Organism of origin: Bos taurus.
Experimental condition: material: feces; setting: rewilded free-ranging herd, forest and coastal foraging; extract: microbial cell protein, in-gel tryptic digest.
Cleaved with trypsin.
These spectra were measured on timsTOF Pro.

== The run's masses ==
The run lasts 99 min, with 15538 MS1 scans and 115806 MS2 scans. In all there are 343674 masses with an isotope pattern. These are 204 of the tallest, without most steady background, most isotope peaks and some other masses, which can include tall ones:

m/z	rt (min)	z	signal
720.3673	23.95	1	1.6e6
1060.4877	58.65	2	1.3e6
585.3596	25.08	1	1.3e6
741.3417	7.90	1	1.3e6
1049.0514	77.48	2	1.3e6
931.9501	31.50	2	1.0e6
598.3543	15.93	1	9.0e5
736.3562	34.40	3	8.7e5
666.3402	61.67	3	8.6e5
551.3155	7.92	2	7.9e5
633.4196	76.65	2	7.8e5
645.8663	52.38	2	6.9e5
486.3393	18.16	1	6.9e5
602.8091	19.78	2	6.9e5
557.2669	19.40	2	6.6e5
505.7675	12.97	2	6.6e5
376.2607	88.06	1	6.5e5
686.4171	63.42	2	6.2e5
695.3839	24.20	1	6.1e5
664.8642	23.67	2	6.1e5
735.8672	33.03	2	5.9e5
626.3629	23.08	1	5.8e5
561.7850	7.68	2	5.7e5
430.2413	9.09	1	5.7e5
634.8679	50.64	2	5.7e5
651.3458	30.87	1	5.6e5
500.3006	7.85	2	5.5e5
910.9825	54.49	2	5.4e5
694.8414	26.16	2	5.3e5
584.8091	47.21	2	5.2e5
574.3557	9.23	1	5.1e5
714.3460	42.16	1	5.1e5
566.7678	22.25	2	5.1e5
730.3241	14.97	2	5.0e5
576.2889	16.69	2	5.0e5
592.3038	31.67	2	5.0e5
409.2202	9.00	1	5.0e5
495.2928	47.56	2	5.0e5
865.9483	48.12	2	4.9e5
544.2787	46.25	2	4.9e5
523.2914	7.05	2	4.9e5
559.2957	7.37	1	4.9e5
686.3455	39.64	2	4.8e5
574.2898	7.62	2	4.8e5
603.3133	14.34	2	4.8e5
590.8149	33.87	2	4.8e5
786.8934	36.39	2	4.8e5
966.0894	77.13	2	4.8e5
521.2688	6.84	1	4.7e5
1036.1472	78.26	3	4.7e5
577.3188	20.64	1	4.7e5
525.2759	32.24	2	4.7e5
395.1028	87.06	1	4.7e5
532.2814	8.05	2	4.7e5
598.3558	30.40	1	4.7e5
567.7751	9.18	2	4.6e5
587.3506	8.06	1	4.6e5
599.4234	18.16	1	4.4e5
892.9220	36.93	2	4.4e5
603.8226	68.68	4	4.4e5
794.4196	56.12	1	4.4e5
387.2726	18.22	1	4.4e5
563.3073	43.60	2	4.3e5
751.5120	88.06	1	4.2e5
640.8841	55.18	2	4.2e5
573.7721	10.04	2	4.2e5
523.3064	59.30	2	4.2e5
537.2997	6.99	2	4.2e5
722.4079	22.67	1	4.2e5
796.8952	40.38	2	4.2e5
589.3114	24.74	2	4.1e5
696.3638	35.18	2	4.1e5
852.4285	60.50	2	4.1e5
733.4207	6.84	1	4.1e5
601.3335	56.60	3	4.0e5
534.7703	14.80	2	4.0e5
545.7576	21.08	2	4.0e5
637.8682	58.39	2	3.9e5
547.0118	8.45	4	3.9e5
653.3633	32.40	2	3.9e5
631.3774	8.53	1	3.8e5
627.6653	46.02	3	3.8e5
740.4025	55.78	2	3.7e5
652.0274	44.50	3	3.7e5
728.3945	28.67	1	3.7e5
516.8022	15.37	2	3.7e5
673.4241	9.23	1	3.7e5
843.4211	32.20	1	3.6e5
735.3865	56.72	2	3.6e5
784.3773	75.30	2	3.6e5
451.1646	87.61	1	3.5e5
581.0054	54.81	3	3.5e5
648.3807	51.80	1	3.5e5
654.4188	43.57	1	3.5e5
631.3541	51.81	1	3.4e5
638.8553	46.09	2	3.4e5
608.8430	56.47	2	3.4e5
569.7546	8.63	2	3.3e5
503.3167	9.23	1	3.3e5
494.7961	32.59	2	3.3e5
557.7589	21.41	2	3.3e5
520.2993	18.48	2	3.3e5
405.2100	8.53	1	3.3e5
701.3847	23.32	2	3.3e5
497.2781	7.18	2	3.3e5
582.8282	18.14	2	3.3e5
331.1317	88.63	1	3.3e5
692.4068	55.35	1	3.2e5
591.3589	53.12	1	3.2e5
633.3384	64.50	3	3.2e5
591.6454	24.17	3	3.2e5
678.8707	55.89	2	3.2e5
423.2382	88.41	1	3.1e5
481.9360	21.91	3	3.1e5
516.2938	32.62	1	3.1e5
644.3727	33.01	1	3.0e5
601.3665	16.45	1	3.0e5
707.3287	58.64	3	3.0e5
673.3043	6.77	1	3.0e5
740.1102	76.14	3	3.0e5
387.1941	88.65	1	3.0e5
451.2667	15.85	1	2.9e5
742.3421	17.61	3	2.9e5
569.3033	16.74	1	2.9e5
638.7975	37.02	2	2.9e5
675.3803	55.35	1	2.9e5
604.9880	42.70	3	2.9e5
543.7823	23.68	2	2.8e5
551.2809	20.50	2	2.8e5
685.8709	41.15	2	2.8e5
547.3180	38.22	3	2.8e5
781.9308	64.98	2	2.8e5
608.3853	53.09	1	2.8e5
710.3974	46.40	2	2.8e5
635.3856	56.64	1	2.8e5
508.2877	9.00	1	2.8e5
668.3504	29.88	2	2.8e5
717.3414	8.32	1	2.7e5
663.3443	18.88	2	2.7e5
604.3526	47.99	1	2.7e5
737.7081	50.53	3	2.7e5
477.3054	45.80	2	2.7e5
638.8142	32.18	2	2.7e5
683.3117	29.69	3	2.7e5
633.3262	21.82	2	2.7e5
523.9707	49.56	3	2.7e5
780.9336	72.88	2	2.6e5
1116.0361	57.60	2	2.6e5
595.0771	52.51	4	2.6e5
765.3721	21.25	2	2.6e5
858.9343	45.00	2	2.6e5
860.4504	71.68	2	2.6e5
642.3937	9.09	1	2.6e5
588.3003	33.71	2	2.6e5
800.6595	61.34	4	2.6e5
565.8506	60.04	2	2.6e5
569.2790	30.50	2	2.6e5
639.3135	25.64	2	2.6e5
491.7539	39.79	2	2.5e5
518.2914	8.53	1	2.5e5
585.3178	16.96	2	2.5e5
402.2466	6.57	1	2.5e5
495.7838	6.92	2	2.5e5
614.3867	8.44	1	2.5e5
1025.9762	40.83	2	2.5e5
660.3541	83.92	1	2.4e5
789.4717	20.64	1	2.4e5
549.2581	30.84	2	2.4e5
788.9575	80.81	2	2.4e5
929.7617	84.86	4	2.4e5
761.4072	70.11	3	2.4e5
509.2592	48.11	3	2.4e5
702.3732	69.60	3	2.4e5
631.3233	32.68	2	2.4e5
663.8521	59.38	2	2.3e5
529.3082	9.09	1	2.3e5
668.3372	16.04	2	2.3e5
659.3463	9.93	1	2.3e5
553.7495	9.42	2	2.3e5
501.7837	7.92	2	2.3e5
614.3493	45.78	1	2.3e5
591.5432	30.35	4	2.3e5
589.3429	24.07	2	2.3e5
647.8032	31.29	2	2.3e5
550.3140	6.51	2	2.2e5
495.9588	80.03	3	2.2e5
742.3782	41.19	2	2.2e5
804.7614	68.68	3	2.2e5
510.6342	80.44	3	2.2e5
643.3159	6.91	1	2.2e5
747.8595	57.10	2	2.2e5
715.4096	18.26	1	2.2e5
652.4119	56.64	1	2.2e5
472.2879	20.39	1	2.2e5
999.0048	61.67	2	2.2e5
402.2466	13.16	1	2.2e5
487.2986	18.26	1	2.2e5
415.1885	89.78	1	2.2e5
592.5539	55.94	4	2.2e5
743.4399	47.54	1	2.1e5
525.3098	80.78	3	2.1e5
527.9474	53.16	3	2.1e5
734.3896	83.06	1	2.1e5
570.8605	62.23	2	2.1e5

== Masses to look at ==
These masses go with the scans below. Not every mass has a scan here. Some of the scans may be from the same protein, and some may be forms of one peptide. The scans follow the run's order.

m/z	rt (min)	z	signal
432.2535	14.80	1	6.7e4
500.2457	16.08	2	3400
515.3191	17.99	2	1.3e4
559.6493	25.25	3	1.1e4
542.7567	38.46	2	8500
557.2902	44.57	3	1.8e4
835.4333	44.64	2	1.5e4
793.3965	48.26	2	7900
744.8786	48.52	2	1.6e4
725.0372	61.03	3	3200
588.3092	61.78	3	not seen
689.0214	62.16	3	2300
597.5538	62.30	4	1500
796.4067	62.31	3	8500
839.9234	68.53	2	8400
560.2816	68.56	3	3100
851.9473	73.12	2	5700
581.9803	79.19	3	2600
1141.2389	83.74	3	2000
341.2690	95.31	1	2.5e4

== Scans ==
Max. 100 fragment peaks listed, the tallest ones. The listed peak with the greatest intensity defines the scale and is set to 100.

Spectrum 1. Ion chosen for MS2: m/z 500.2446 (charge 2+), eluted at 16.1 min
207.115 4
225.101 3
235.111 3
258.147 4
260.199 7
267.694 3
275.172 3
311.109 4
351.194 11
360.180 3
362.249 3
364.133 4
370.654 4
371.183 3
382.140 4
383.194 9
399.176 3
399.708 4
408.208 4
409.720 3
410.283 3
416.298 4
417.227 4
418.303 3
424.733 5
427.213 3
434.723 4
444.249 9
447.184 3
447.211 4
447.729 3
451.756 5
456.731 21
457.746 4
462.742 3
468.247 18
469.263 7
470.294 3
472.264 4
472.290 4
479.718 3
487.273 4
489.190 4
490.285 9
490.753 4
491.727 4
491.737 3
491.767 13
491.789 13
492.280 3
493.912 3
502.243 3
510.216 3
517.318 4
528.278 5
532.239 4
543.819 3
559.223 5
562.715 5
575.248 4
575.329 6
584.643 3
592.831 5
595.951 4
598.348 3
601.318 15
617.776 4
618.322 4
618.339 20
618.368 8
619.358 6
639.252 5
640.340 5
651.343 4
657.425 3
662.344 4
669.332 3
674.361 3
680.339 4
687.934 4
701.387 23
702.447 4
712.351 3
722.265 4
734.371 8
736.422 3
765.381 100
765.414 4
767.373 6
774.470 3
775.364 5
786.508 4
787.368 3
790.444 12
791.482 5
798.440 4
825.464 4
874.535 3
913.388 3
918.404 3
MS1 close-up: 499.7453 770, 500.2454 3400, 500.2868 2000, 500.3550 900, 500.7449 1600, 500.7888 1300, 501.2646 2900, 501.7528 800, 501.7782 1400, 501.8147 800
Top hit: SFM[+15.9949]QETLK
Reliability: 99%
Alternative assignments: n/a
Matched peaks: 260.199: y2; 490.285: y4; 618.339: y5; 765.381: y6; 383.194: y6^2+; 456.731: y7^2+; 235.111: b2; 382.140: b3; 639.252: b5; 601.318: y5-NH3; 701.387: y6-CH4SO; 351.194: y6-CH4SO^2+; 447.729: y7-H2O^2+; 364.133: b3-H2O; 575.248: b5-CH4SO; 207.115: a2; 468.247: precursor-CH4SO^2+; 491.727: precursor-NH3^2+

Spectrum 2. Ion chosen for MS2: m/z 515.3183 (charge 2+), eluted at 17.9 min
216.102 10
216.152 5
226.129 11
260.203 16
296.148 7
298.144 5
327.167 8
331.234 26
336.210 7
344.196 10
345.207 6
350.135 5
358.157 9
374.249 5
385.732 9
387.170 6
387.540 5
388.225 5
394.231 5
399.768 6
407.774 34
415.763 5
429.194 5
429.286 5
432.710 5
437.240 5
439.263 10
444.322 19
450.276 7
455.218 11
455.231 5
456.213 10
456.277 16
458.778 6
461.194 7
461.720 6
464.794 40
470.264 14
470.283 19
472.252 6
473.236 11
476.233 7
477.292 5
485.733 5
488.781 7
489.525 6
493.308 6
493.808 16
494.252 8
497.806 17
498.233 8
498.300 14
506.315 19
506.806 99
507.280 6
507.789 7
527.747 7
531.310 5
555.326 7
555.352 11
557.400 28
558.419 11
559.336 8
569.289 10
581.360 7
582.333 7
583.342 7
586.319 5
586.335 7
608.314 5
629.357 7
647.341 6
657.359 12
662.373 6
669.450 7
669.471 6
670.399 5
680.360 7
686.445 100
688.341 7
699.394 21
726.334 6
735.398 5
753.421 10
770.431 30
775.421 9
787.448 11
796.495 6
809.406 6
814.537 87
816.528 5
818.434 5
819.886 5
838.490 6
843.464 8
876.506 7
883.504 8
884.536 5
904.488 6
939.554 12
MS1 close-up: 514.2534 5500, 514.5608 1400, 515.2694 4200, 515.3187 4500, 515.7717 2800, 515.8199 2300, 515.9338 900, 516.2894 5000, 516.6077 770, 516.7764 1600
Top hit: TNKEIIAIK
Reliability: 99%
Alternative assignments: n/a
Matched peaks: 331.234: y3; 444.322: y4; 557.400: y5; 686.445: y6; 814.537: y7; 407.774: y7^2+; 464.794: y8^2+; 216.102: b2; 344.196: b3; 473.236: b4; 586.319: b5; 699.394: b6; 770.431: b7; 456.277: y8-NH3^2+; 327.167: b3-NH3; 455.231: b4-H2O; 456.213: b4-NH3; 569.289: b5-NH3; 753.421: b7-NH3; 506.315: precursor-H2O^2+; 506.806: precursor-NH3^2+

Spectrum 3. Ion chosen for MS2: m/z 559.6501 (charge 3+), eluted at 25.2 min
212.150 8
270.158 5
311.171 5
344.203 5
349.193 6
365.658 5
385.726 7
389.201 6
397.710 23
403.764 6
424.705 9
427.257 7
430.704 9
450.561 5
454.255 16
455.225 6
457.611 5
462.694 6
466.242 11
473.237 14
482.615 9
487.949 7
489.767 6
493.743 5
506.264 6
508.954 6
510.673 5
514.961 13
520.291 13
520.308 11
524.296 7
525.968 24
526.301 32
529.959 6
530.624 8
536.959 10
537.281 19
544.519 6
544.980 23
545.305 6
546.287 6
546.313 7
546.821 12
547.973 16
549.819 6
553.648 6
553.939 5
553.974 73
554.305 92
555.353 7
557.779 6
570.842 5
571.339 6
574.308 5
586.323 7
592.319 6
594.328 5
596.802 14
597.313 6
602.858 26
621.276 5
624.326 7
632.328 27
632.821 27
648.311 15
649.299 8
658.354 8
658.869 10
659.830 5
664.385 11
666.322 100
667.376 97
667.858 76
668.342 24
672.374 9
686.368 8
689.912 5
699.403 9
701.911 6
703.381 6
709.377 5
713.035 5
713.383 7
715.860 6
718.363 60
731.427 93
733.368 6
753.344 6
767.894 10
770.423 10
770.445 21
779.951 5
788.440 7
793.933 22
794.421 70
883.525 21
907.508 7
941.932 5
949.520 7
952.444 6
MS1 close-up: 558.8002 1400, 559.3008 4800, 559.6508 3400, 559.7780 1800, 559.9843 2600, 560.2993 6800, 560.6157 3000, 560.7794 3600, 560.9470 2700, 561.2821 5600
Compared with scan 2, the neutral mass is about 647.31 Da heavier. The peaks in common include that scan's b4, b5, b6 and b7. Shifted by that mass, divided by the ion's charge: scan 2's y7^2+ to 731.427 (y12^2+ here), y8^2+ to 788.440 (y13^2+ here).
Top hit: TNKEIIAIKEAYQR
Reliability: 99%
Alternative assignments: n/a
Matched peaks: 466.242: y3; 537.281: y4; 666.322: y5; 794.421: y6; 397.710: y6^2+; 907.508: y7; 454.255: y7^2+; 489.767: y8^2+; 546.313: y9^2+; 602.858: y10^2+; 667.376: y11^2+; 731.427: y12^2+; 788.440: y13^2+; 525.968: y13^3+; 473.237: b4; 586.323: b5; 699.403: b6; 770.445: b7; 385.726: b7^2+; 883.525: b8; 570.842: b10^2+; 648.311: y5-H2O; 649.299: y5-NH3; 389.201: y6-NH3^2+; 658.869: y11-NH3^2+; 455.225: b4-H2O; 553.648: precursor-H2O^3+; 553.974: precursor-NH3^3+; 427.257: EIIA internal; 526.301: y13^3+ 13C; 554.305: precursor-NH3^3+ 13C; 571.339: b10^2+ 13C

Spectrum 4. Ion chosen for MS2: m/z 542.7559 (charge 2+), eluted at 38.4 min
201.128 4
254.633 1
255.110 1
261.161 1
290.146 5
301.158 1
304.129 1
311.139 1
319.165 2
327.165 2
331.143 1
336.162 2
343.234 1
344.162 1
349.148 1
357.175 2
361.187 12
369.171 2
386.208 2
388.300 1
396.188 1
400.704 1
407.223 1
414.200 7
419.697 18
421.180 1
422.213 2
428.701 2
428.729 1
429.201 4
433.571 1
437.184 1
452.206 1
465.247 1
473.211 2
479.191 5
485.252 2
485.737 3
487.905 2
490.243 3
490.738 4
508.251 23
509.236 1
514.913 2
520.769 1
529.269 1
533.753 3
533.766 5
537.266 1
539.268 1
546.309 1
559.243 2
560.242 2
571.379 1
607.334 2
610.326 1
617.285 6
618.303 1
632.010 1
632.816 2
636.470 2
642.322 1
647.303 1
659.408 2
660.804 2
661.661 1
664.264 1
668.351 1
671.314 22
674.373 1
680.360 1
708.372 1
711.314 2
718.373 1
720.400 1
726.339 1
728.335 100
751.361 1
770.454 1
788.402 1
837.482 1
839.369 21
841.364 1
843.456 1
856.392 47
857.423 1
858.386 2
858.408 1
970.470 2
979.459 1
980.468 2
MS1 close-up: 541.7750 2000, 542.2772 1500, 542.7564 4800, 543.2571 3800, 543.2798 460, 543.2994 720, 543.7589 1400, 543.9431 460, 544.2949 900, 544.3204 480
Top hit: DLQGYFADR
Reliability: 99%
Alternative assignments: n/a
Matched peaks: 290.146: y2; 361.187: y3; 508.251: y4; 254.633: y4^2+; 671.314: y5; 336.162: y5^2+; 728.335: y6; 856.392: y7; 428.701: y7^2+; 485.252: y8^2+; 357.175: b3; 414.200: b4; 344.162: y3-NH3; 490.243: y4-H2O; 711.314: y6-NH3; 839.369: y7-NH3; 419.697: y7-H2O^2+; 396.188: b4-H2O; 559.243: b5-H2O; 560.242: b5-NH3; 533.753: precursor-H2O^2+; 311.139: YF internal; 349.148: QGY internal

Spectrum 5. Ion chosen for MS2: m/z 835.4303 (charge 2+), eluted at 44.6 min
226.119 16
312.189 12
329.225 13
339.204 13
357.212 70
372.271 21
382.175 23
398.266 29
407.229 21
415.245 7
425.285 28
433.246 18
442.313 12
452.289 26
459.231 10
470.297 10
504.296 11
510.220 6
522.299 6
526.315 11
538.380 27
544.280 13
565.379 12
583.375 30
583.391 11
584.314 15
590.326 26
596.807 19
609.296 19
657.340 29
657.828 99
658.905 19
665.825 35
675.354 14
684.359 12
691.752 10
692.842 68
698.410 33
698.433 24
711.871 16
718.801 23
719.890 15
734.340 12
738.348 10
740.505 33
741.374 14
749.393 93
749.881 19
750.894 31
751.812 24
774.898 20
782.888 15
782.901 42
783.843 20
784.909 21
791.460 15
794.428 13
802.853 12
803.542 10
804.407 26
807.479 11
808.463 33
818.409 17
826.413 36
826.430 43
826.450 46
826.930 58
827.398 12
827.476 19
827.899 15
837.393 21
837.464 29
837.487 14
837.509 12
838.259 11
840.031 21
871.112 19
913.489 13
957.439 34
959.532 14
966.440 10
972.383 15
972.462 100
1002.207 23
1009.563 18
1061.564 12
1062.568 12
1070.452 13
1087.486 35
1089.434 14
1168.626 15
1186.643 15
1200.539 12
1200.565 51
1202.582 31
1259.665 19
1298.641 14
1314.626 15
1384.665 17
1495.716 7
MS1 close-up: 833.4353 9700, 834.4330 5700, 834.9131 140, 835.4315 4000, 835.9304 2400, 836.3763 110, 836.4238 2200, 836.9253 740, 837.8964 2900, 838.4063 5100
Top hit: TALALLDHPEEYAAR
Reliability: 98%
Alternative assignments: n/a
Matched peaks: 609.296: y5; 738.348: y6; 972.462: y8; 1087.486: y9; 1200.565: y10; 657.340: y11^2+; 1384.665: y12; 692.842: y12^2+; 749.393: y13^2+; 784.909: y14^2+; 357.212: b4; 470.297: b5; 583.375: b6; 698.410: b7; 1061.564: b10; 1495.716: b14; 1070.452: y9-NH3; 339.204: b4-H2O; 452.289: b5-H2O; 565.379: b6-H2O; 826.430: precursor-H2O^2+; 826.930: precursor-NH3^2+; 1062.568: b10 13C

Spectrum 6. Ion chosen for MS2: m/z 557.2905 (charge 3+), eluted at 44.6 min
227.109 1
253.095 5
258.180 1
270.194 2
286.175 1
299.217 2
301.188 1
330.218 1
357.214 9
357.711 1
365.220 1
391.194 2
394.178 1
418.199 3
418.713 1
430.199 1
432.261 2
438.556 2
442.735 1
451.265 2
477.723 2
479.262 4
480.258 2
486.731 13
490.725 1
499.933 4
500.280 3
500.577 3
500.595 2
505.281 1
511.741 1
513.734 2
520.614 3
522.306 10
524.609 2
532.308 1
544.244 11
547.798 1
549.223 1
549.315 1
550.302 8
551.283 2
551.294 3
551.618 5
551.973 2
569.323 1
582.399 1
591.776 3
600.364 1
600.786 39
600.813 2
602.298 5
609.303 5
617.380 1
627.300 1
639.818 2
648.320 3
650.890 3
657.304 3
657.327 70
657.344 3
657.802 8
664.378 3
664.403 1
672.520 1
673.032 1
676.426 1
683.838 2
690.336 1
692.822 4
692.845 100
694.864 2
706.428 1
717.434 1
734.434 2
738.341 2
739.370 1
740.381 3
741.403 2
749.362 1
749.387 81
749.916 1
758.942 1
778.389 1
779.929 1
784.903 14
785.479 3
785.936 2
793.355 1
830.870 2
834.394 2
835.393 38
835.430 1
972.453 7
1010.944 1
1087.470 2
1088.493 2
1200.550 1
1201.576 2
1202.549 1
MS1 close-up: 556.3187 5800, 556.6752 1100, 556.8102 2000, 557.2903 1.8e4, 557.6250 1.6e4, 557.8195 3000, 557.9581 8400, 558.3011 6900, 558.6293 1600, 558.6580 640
Same neutral mass as scan 5, at another charge and at about the same time. Recurring here: scan 5's y5, y6, y8, y9, y11^2+, y12^2+, y13^2+ and y14^2+.
Top hit: TALALLDHPEEYAAR
Reliability: 99%
Alternative assignments: n/a
Matched peaks: 480.258: y4; 609.303: y5; 738.341: y6; 835.393: y7; 418.199: y7^2+; 972.453: y8; 486.731: y8^2+; 1087.470: y9; 544.244: y9^2+; 600.786: y10^2+; 657.327: y11^2+; 692.845: y12^2+; 749.387: y13^2+; 784.903: y14^2+; 286.175: b3; 357.214: b4; 477.723: y8-H2O^2+; 591.776: y10-H2O^2+; 648.320: y11-H2O^2+; 683.838: y12-H2O^2+; 740.381: y13-H2O^2+; 739.370: b14-H2O^2+; 258.180: a3; 551.283: precursor-H2O^3+; 551.618: precursor-NH3^3+; 835.430: precursor^2+; 253.095: DH internal; 479.262: LLDH internal

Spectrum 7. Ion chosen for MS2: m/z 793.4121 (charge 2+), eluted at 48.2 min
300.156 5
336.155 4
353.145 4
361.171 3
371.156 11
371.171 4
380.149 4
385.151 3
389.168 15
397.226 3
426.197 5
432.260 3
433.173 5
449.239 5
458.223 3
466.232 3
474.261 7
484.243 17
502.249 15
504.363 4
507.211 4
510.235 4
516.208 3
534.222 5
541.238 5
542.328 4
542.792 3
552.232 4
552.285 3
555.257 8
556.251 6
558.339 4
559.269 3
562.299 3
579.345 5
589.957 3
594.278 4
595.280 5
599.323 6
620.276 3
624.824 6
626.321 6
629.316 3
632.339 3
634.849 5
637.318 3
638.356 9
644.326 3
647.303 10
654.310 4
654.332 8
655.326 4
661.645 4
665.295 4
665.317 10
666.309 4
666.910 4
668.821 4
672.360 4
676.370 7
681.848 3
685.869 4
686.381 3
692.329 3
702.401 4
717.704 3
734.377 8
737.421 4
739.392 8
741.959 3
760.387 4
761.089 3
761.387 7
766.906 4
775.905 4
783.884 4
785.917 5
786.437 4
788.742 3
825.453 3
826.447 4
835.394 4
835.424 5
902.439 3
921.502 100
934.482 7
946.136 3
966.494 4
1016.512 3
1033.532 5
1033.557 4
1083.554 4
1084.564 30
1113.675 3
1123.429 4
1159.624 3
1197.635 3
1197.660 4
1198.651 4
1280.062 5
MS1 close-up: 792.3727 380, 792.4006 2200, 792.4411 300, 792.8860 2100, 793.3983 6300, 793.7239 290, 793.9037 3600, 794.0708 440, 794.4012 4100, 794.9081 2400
Top hit: ESTALYPSVYLNTK
Reliability: 90%
Alternative assignments: n/a
Matched peaks: 638.356: y5; 737.421: y6; 921.502: y8; 1084.564: y9; 542.792: y9^2+; 1197.660: y10; 599.323: y10^2+; 634.849: y11^2+; 389.168: b4; 502.249: b5; 665.317: b6; 676.370: y12-H2O^2+; 371.156: b4-H2O; 484.243: b5-H2O; 647.303: b6-H2O; 361.171: a4; 474.261: a5; 637.318: a6; 449.239: TALY internal

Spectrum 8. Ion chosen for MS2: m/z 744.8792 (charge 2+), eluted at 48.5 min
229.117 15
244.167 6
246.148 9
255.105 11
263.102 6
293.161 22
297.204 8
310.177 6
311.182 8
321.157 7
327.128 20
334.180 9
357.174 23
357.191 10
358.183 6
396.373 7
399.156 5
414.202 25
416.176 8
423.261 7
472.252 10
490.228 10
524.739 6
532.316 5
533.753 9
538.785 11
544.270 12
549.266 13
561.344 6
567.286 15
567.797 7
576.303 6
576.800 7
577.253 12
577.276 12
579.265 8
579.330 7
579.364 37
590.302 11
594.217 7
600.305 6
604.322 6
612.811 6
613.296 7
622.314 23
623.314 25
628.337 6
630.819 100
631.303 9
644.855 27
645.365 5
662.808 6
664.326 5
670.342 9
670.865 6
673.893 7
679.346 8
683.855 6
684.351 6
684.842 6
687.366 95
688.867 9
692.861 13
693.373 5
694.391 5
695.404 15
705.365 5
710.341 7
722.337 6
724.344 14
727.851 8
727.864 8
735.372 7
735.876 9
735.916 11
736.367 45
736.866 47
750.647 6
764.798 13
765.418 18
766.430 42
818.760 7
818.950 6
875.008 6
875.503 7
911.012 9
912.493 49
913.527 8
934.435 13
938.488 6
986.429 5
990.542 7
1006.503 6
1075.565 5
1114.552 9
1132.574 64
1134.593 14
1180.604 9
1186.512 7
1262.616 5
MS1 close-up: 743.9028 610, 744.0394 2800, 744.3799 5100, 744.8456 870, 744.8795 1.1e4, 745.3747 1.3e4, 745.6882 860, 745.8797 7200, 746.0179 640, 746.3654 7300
Relative to scan 4, the neutral mass is about 404.25 Da heavier. Recurring here: scan 4's b3 and b4. Moved by the same mass: scan 4's y2 to 694.391 (y5 here), y3 to 765.418 (y6 here), y4 to 912.493 (y7 here), y5 to 1075.565 (y8 here), y6 to 1132.574 (y9 here).
Top hit: DLQGYFADRLYK
Reliability: 99%
Alternative assignments: n/a
Matched peaks: 310.177: y2; 423.261: y3; 579.364: y4; 694.391: y5; 765.418: y6; 912.493: y7; 1075.565: y8; 1132.574: y9; 630.819: y10^2+; 687.366: y11^2+; 229.117: b2; 357.174: b3; 414.202: b4; 577.253: b5; 724.344: b6; 533.753: b9^2+; 590.302: b10^2+; 1114.552: y9-H2O; 622.314: y10-NH3^2+; 524.739: b9-H2O^2+; 662.808: b11-H2O^2+; 549.266: a5; 735.876: precursor-H2O^2+; 736.367: precursor-NH3^2+; 736.866: precursor-NH3^2+ 13C

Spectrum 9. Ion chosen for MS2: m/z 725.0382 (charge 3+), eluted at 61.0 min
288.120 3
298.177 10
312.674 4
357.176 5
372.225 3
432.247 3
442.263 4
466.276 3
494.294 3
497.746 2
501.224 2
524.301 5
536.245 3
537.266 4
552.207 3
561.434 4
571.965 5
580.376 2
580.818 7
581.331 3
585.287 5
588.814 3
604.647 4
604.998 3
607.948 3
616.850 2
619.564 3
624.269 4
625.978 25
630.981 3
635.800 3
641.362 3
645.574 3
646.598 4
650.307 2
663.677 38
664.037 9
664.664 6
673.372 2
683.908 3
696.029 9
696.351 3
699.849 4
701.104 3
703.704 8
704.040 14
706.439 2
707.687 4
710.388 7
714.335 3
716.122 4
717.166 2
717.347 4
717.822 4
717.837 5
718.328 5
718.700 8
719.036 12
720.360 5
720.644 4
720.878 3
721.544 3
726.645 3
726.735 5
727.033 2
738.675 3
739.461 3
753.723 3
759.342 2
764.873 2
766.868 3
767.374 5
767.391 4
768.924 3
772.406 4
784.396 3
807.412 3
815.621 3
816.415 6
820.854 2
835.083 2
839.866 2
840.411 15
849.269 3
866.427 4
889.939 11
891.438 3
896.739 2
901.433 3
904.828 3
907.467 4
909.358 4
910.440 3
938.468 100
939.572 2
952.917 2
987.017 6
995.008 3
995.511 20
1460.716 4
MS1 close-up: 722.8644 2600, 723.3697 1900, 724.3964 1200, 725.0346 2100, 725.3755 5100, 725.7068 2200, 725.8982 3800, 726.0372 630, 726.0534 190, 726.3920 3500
Top hit: SPLPVFVYTRPVFSDM[+15.9949]SSK
Reliability: 99%
Alternative assignments: n/a
Matched peaks: 585.287: y10^2+; 635.800: y11^2+; 717.347: y12^2+; 766.868: y13^2+; 840.411: y14^2+; 889.939: y15^2+; 938.468: y16^2+; 625.978: y16^3+; 995.008: y17^2+; 663.677: y17^3+; 696.029: y18^3+; 298.177: b3; 494.294: b5; 641.362: b6; 580.818: b10^2+; 703.704: precursor-CH4SO^3+; 719.036: precursor-H2O^3+; 704.040: precursor-CH4SO^3+ 13C; 767.374: y13^2+ 13C

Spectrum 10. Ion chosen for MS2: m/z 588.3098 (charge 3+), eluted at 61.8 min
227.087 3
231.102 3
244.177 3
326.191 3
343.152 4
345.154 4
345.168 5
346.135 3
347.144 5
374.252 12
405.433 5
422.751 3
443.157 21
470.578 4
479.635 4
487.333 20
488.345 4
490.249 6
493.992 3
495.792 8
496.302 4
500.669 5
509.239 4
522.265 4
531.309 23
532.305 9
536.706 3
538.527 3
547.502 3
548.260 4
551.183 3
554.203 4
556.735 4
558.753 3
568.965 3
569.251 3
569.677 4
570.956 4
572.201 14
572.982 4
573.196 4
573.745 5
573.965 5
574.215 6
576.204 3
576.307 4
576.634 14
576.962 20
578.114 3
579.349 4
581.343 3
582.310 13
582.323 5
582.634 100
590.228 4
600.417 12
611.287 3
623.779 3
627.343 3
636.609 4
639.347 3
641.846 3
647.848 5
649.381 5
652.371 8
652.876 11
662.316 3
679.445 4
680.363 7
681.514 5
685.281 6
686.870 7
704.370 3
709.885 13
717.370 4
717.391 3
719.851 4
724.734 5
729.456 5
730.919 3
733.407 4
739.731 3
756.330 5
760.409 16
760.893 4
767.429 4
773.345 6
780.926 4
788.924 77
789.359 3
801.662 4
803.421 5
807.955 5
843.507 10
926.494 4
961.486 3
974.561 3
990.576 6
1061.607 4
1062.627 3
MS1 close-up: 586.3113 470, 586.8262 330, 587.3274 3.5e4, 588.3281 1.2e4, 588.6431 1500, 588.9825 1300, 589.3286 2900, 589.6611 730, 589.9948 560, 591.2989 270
Top hit: WGTDELAFNELLAKR
Reliability: 99%
Alternative assignments: n/a
Matched peaks: 374.252: y3; 487.333: y4; 600.417: y5; 729.456: y6; 843.507: y7; 990.576: y8; 495.792: y8^2+; 1061.607: y9; 531.309: y9^2+; 652.371: y11^2+; 709.885: y12^2+; 760.409: y13^2+; 788.924: y14^2+; 345.154: b3; 773.345: b7; 579.349: y10-NH3^2+; 582.310: precursor-H2O^3+; 582.634: precursor-NH3^3+; 652.876: y11^2+ 13C

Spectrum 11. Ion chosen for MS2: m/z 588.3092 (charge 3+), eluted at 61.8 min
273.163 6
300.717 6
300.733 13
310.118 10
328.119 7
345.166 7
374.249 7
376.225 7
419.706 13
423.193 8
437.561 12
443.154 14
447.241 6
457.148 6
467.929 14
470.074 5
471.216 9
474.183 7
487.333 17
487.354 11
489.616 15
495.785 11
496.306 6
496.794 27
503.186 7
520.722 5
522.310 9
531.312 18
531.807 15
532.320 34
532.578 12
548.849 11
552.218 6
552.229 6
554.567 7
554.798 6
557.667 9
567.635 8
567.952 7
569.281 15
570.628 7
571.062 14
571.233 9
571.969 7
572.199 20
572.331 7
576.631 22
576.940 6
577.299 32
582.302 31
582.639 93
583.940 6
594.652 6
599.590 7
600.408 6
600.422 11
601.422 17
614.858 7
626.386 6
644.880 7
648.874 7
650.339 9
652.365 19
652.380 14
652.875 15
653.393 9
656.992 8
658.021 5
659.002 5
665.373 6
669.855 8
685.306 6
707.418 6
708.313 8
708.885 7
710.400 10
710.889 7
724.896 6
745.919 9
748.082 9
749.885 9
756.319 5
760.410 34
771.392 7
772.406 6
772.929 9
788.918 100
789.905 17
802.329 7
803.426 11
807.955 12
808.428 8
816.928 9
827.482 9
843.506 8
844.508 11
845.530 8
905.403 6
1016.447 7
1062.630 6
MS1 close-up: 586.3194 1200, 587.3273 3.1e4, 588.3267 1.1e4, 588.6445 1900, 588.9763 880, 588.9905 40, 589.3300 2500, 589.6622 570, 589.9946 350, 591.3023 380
The same precursor as scan 10 and at about the same time. The peaks in common include that scan's y4, y5, y7, y8^2+, y9^2+, y11^2+, y13^2+ and y14^2+.
Top hit: WGTDELAFNELLAKR
Reliability: 99%
Alternative assignments: n/a
Matched peaks: 374.249: y3; 487.333: y4; 600.422: y5; 300.717: y5^2+; 843.506: y7; 495.785: y8^2+; 531.312: y9^2+; 652.365: y11^2+; 760.410: y13^2+; 788.918: y14^2+; 522.310: y9-H2O^2+; 1016.447: b9-H2O; 582.302: precursor-H2O^3+; 582.639: precursor-NH3^3+

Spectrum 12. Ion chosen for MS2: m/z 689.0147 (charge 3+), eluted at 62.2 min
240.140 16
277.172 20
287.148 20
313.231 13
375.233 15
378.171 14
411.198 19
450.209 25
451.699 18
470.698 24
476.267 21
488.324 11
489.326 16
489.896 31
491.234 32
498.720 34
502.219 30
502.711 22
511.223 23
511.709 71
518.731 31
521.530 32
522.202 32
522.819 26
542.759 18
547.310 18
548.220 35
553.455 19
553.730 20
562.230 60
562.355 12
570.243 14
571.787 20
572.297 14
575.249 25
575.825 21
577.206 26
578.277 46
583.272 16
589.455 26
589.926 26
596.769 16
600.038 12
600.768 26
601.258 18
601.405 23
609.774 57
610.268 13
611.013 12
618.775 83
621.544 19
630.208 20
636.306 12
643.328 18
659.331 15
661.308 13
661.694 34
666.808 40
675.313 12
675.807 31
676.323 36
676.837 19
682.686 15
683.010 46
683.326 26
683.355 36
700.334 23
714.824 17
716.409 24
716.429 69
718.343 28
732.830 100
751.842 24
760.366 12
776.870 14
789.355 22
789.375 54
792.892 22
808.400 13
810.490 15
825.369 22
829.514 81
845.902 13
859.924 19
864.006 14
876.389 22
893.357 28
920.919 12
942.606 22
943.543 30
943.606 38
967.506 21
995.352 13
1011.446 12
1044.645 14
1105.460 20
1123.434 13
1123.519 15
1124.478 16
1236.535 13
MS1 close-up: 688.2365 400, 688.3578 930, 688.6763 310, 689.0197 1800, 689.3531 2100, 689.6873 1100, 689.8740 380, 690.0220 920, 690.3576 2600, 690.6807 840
Top hit: SM[+15.9949]KGAGTDEETLIDIIVTR
Reliability: 90%
Alternative assignments: n/a
Matched peaks: 375.233: y3; 488.324: y4; 601.405: y5; 716.429: y6; 829.514: y7; 942.606: y8; 491.234: b5; 893.357: b9; 511.709: b10^2+; 562.230: b11^2+; 1236.535: b12; 618.775: b12^2+; 675.313: b13^2+; 732.830: b14^2+; 789.375: b15^2+; 845.902: b16^2+; 502.711: b10-H2O^2+; 1105.460: b11-H2O; 609.774: b12-H2O^2+; 610.268: b12-NH3^2+; 666.808: b13-NH3^2+; 683.010: precursor-H2O^3+; 683.355: precursor-NH3^3+

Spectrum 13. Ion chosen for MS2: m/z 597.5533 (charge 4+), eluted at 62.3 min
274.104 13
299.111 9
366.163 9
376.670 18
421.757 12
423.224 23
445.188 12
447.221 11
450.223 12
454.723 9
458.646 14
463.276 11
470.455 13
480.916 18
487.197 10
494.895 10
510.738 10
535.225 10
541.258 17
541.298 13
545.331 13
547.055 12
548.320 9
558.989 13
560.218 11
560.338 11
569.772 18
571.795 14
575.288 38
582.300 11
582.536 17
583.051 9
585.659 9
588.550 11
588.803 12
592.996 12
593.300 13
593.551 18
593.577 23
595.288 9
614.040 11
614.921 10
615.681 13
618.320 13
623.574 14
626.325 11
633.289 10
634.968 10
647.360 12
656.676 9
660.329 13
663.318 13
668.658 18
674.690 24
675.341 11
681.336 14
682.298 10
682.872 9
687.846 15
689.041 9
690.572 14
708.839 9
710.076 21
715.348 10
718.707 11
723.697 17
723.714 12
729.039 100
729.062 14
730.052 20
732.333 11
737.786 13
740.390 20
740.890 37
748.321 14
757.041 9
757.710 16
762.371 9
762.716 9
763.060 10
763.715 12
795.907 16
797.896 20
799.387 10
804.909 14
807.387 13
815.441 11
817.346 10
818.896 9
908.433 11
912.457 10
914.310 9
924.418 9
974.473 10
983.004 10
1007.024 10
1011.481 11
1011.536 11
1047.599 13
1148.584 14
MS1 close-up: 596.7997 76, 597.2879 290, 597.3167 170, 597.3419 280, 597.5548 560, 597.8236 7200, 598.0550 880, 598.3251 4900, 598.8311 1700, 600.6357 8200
Top hit: TTYGKDLEEVLKSELSGNFEK
Reliability: 90%
Alternative assignments: n/a
Matched peaks: 423.224: y3; 626.325: y11^2+; 740.390: y13^2+; 804.909: y14^2+; 1011.536: y18^2+; 674.690: y18^3+; 729.039: y19^3+; 762.716: y20^3+; 366.163: b3; 908.433: b8; 454.723: b8^2+; 983.004: b18^2+; 663.318: y6-H2O; 795.907: y14-H2O^2+; 762.371: b7-NH3; 510.738: b9-NH3^2+; 974.473: b18-NH3^2+; 593.300: precursor-NH3^4+; 593.551: precursor-NH3^4+ 13C

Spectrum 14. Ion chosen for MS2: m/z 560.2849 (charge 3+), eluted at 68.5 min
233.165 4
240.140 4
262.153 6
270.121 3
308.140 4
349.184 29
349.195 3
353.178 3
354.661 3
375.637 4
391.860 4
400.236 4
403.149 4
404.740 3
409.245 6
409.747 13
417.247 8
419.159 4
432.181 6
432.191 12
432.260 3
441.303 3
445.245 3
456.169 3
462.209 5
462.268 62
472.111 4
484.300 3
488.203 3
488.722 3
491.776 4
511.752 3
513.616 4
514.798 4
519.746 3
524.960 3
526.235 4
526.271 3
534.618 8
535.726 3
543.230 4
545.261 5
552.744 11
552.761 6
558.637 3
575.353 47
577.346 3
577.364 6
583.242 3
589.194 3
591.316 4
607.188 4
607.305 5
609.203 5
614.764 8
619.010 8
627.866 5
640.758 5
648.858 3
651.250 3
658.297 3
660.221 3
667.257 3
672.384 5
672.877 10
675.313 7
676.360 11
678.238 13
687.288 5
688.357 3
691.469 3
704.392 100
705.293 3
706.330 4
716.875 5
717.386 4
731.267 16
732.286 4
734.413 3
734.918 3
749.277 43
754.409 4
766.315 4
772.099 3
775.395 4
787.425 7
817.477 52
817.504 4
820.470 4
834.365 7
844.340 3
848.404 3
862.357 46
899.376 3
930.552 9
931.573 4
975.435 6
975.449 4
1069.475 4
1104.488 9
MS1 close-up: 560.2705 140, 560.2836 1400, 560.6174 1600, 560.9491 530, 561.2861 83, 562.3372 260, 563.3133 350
Top hit: GM[+15.9949]GTDEAAIIEILSSR
Reliability: 99%
Alternative assignments: n/a
Matched peaks: 262.153: y2; 349.184: y3; 462.268: y4; 575.353: y5; 704.392: y6; 817.477: y7; 409.245: y7^2+; 930.552: y8; 678.238: b7; 749.277: b8; 862.357: b9; 975.449: b10; 1104.488: b11; 445.245: y4-NH3; 400.236: y7-H2O^2+; 589.194: b6-H2O; 660.221: b7-H2O; 731.267: b8-H2O; 844.340: b9-H2O; 834.365: a9; 403.149: GTDE internal

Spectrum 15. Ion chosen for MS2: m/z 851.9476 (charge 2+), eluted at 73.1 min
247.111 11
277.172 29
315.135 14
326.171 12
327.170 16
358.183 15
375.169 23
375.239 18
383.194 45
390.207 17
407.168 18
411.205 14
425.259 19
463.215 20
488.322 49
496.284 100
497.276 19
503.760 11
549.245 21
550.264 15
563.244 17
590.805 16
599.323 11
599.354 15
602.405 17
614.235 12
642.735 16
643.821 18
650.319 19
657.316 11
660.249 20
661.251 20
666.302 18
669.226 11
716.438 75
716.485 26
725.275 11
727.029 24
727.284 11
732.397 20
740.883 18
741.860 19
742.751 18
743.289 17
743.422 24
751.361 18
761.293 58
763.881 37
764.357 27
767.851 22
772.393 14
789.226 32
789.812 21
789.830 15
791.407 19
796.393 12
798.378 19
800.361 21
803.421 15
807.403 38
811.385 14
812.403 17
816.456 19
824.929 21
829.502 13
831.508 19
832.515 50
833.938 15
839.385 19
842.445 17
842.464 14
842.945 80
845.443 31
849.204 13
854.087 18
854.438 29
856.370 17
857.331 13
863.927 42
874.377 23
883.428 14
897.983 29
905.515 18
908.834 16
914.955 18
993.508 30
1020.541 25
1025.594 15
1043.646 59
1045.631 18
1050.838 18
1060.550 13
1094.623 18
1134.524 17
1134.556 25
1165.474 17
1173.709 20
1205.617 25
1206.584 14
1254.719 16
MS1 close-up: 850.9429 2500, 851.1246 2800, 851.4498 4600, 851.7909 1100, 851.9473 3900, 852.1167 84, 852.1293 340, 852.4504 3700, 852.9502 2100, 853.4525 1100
Compared with scan 12, this peptide measures about 362.14 Da lighter. The peaks in common include scan 12's y3, y4, y6 and y7. Moved by the same mass: scan 12's b12 to 874.377 (b9 here).
Top hit: GAGTDEETLIDIIVTR
Reliability: 90%
Alternative assignments: n/a
Matched peaks: 375.239: y3; 488.322: y4; 716.438: y6; 829.502: y7; 1043.646: y9; 660.249: b7; 761.293: b8; 874.377: b9; 743.289: b8-H2O; 856.370: b9-H2O; 842.945: precursor-H2O^2+

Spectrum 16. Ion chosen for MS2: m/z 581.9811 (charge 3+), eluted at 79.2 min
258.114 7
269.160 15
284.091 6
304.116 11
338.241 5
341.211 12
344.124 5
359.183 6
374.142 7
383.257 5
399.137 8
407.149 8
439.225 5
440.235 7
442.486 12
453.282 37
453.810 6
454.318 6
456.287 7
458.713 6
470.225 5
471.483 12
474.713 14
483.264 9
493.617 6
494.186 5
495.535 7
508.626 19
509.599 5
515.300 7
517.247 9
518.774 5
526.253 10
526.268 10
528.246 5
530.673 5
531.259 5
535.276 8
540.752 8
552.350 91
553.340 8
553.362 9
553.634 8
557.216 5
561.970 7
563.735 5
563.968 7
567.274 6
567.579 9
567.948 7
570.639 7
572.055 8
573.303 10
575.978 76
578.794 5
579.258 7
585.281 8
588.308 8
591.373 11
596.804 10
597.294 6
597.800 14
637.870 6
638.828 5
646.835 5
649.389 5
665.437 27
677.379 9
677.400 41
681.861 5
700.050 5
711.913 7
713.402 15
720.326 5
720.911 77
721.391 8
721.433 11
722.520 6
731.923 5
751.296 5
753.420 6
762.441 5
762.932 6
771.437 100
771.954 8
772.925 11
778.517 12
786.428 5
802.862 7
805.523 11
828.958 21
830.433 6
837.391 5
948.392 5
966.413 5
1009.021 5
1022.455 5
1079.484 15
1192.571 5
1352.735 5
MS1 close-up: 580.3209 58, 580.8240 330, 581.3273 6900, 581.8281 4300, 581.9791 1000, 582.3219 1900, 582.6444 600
Top hit: SDTSGDFQKLLVALLH
Reliability: 99%
Alternative assignments: n/a
Matched peaks: 269.160: y2; 453.282: y4; 552.350: y5; 665.437: y6; 778.517: y7; 453.810: y8^2+; 591.373: y10^2+; 677.400: y12^2+; 720.911: y13^2+; 771.437: y14^2+; 828.958: y15^2+; 304.116: b3; 966.413: b9; 1079.484: b10; 1192.571: b11; 596.804: b11^2+; 681.861: b13^2+; 711.913: y13-H2O^2+; 762.441: y14-H2O^2+; 762.932: y14-NH3^2+; 948.392: b9-H2O; 474.713: b9-H2O^2+; 531.259: b10-H2O^2+; 786.428: b15-NH3^2+; 575.978: precursor-H2O^3+

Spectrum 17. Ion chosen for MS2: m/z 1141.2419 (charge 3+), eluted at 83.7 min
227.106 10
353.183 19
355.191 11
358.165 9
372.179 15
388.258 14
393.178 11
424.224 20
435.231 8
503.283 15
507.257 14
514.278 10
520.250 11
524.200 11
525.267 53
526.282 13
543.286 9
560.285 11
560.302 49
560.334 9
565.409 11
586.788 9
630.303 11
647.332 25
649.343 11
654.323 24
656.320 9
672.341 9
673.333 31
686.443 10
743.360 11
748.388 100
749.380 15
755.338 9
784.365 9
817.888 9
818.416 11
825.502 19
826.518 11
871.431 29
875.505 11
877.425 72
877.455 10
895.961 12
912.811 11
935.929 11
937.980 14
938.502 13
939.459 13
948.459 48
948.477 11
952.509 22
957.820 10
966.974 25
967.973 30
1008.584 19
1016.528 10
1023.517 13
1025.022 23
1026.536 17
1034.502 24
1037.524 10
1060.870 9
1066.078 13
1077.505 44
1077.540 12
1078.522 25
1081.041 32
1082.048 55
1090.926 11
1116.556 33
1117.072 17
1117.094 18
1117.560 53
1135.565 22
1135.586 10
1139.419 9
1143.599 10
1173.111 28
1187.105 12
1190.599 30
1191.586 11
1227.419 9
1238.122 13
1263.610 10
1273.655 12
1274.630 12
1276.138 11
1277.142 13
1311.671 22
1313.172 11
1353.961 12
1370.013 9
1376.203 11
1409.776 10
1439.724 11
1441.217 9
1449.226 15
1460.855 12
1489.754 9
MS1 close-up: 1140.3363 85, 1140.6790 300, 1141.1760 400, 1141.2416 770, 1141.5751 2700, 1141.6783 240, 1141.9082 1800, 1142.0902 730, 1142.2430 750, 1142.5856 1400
Top hit: [-17.0265]-QLQATFQAYQTLIGKDIEEAIEAETSGDLQK
Reliability: 99%
Alternative assignments: n/a
Matched peaks: 388.258: y3; 503.283: y4; 560.302: y5; 647.332: y6; 748.388: y7; 877.425: y8; 948.459: y9; 1077.505: y10; 1190.599: y11; 966.974: y18^2+; 1023.517: y19^2+; 1276.138: y23^2+; 1311.671: y24^2+; 1449.226: y26^2+; 353.183: b3; 424.224: b4; 525.267: b5; 672.341: b6; 871.431: b8; 1034.502: b9; 1263.610: b11; 1489.754: b13; 1016.528: b18^2+; 1081.041: b19^2+; 1116.556: b20^2+; 1173.111: b21^2+; 543.286: y5-NH3; 630.303: y6-NH3; 586.788: y11-H2O^2+; 507.257: b5-H2O; 654.323: b6-H2O; 1135.565: precursor-NH3^3+; 372.179: IEE internal; 393.178: YQT internal

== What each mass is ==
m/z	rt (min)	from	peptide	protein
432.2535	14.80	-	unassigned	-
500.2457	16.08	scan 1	SFM[+15.9949]QETLK	Hyaluronidase (F1MZM9)
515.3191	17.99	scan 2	TNKEIIAIK	Annexin (A0AAA9U0R7)
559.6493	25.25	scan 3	TNKEIIAIKEAYQR	Annexin (A0AAA9U0R7)
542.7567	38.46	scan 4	DLQGYFADR	Annexin (A0AAA9U0R7)
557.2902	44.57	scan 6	TALALLDHPEEYAAR	Annexin (A0AAA9U0R7)
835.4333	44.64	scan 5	TALALLDHPEEYAAR	Annexin (A0AAA9U0R7)
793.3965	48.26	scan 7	ESTALYPSVYLNTK	Hyaluronidase (F1MZM9)
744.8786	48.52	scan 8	DLQGYFADRLYK	Annexin (A0AAA9U0R7)
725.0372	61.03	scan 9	SPLPVFVYTRPVFSDM[+15.9949]SSK	Hyaluronidase (F1MZM9)
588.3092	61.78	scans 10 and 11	WGTDELAFNELLAKR	Annexin (A0AAA9U0R7)
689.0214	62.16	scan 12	SM[+15.9949]KGAGTDEETLIDIIVTR	Annexin (A0AAA9U0R7)
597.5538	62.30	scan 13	TTYGKDLEEVLKSELSGNFEK	Annexin (A0AAA9U0R7)
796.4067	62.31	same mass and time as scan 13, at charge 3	TTYGKDLEEVLKSELSGNFEK	Annexin (A0AAA9U0R7)
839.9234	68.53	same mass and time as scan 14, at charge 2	GM[+15.9949]GTDEAAIIEILSSR	Annexin (A0AAA9U0R7)
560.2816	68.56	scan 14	GM[+15.9949]GTDEAAIIEILSSR	Annexin (A0AAA9U0R7)
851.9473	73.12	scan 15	GAGTDEETLIDIIVTR	Annexin (A0AAA9U0R7)
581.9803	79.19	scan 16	SDTSGDFQKLLVALLH	Annexin (A0AAA9U0R7)
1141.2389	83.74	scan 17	[-17.0265]-QLQATFQAYQTLIGKDIEEAIEAETSGDLQK	Annexin (A0AAA9U0R7)
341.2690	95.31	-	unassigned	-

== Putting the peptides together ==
- Scans 1, 7 and 9: 3 peptides of Hyaluronidase (LOC509761, F1MZM9). These scans cover residues 196-203, 253-266 and 295-313 of its 550 residues.
- Scans 2, 3, 4, 5, 6, 8, 10, 11, 12, 13, 14, 15, 16 and 17: 12 peptides of Annexin (A0AAA9U0R7). These scans cover residues 65-80, 94-129, 153-166, 222-236, 240-270, 281-311 and 337-352 of its 352 residues.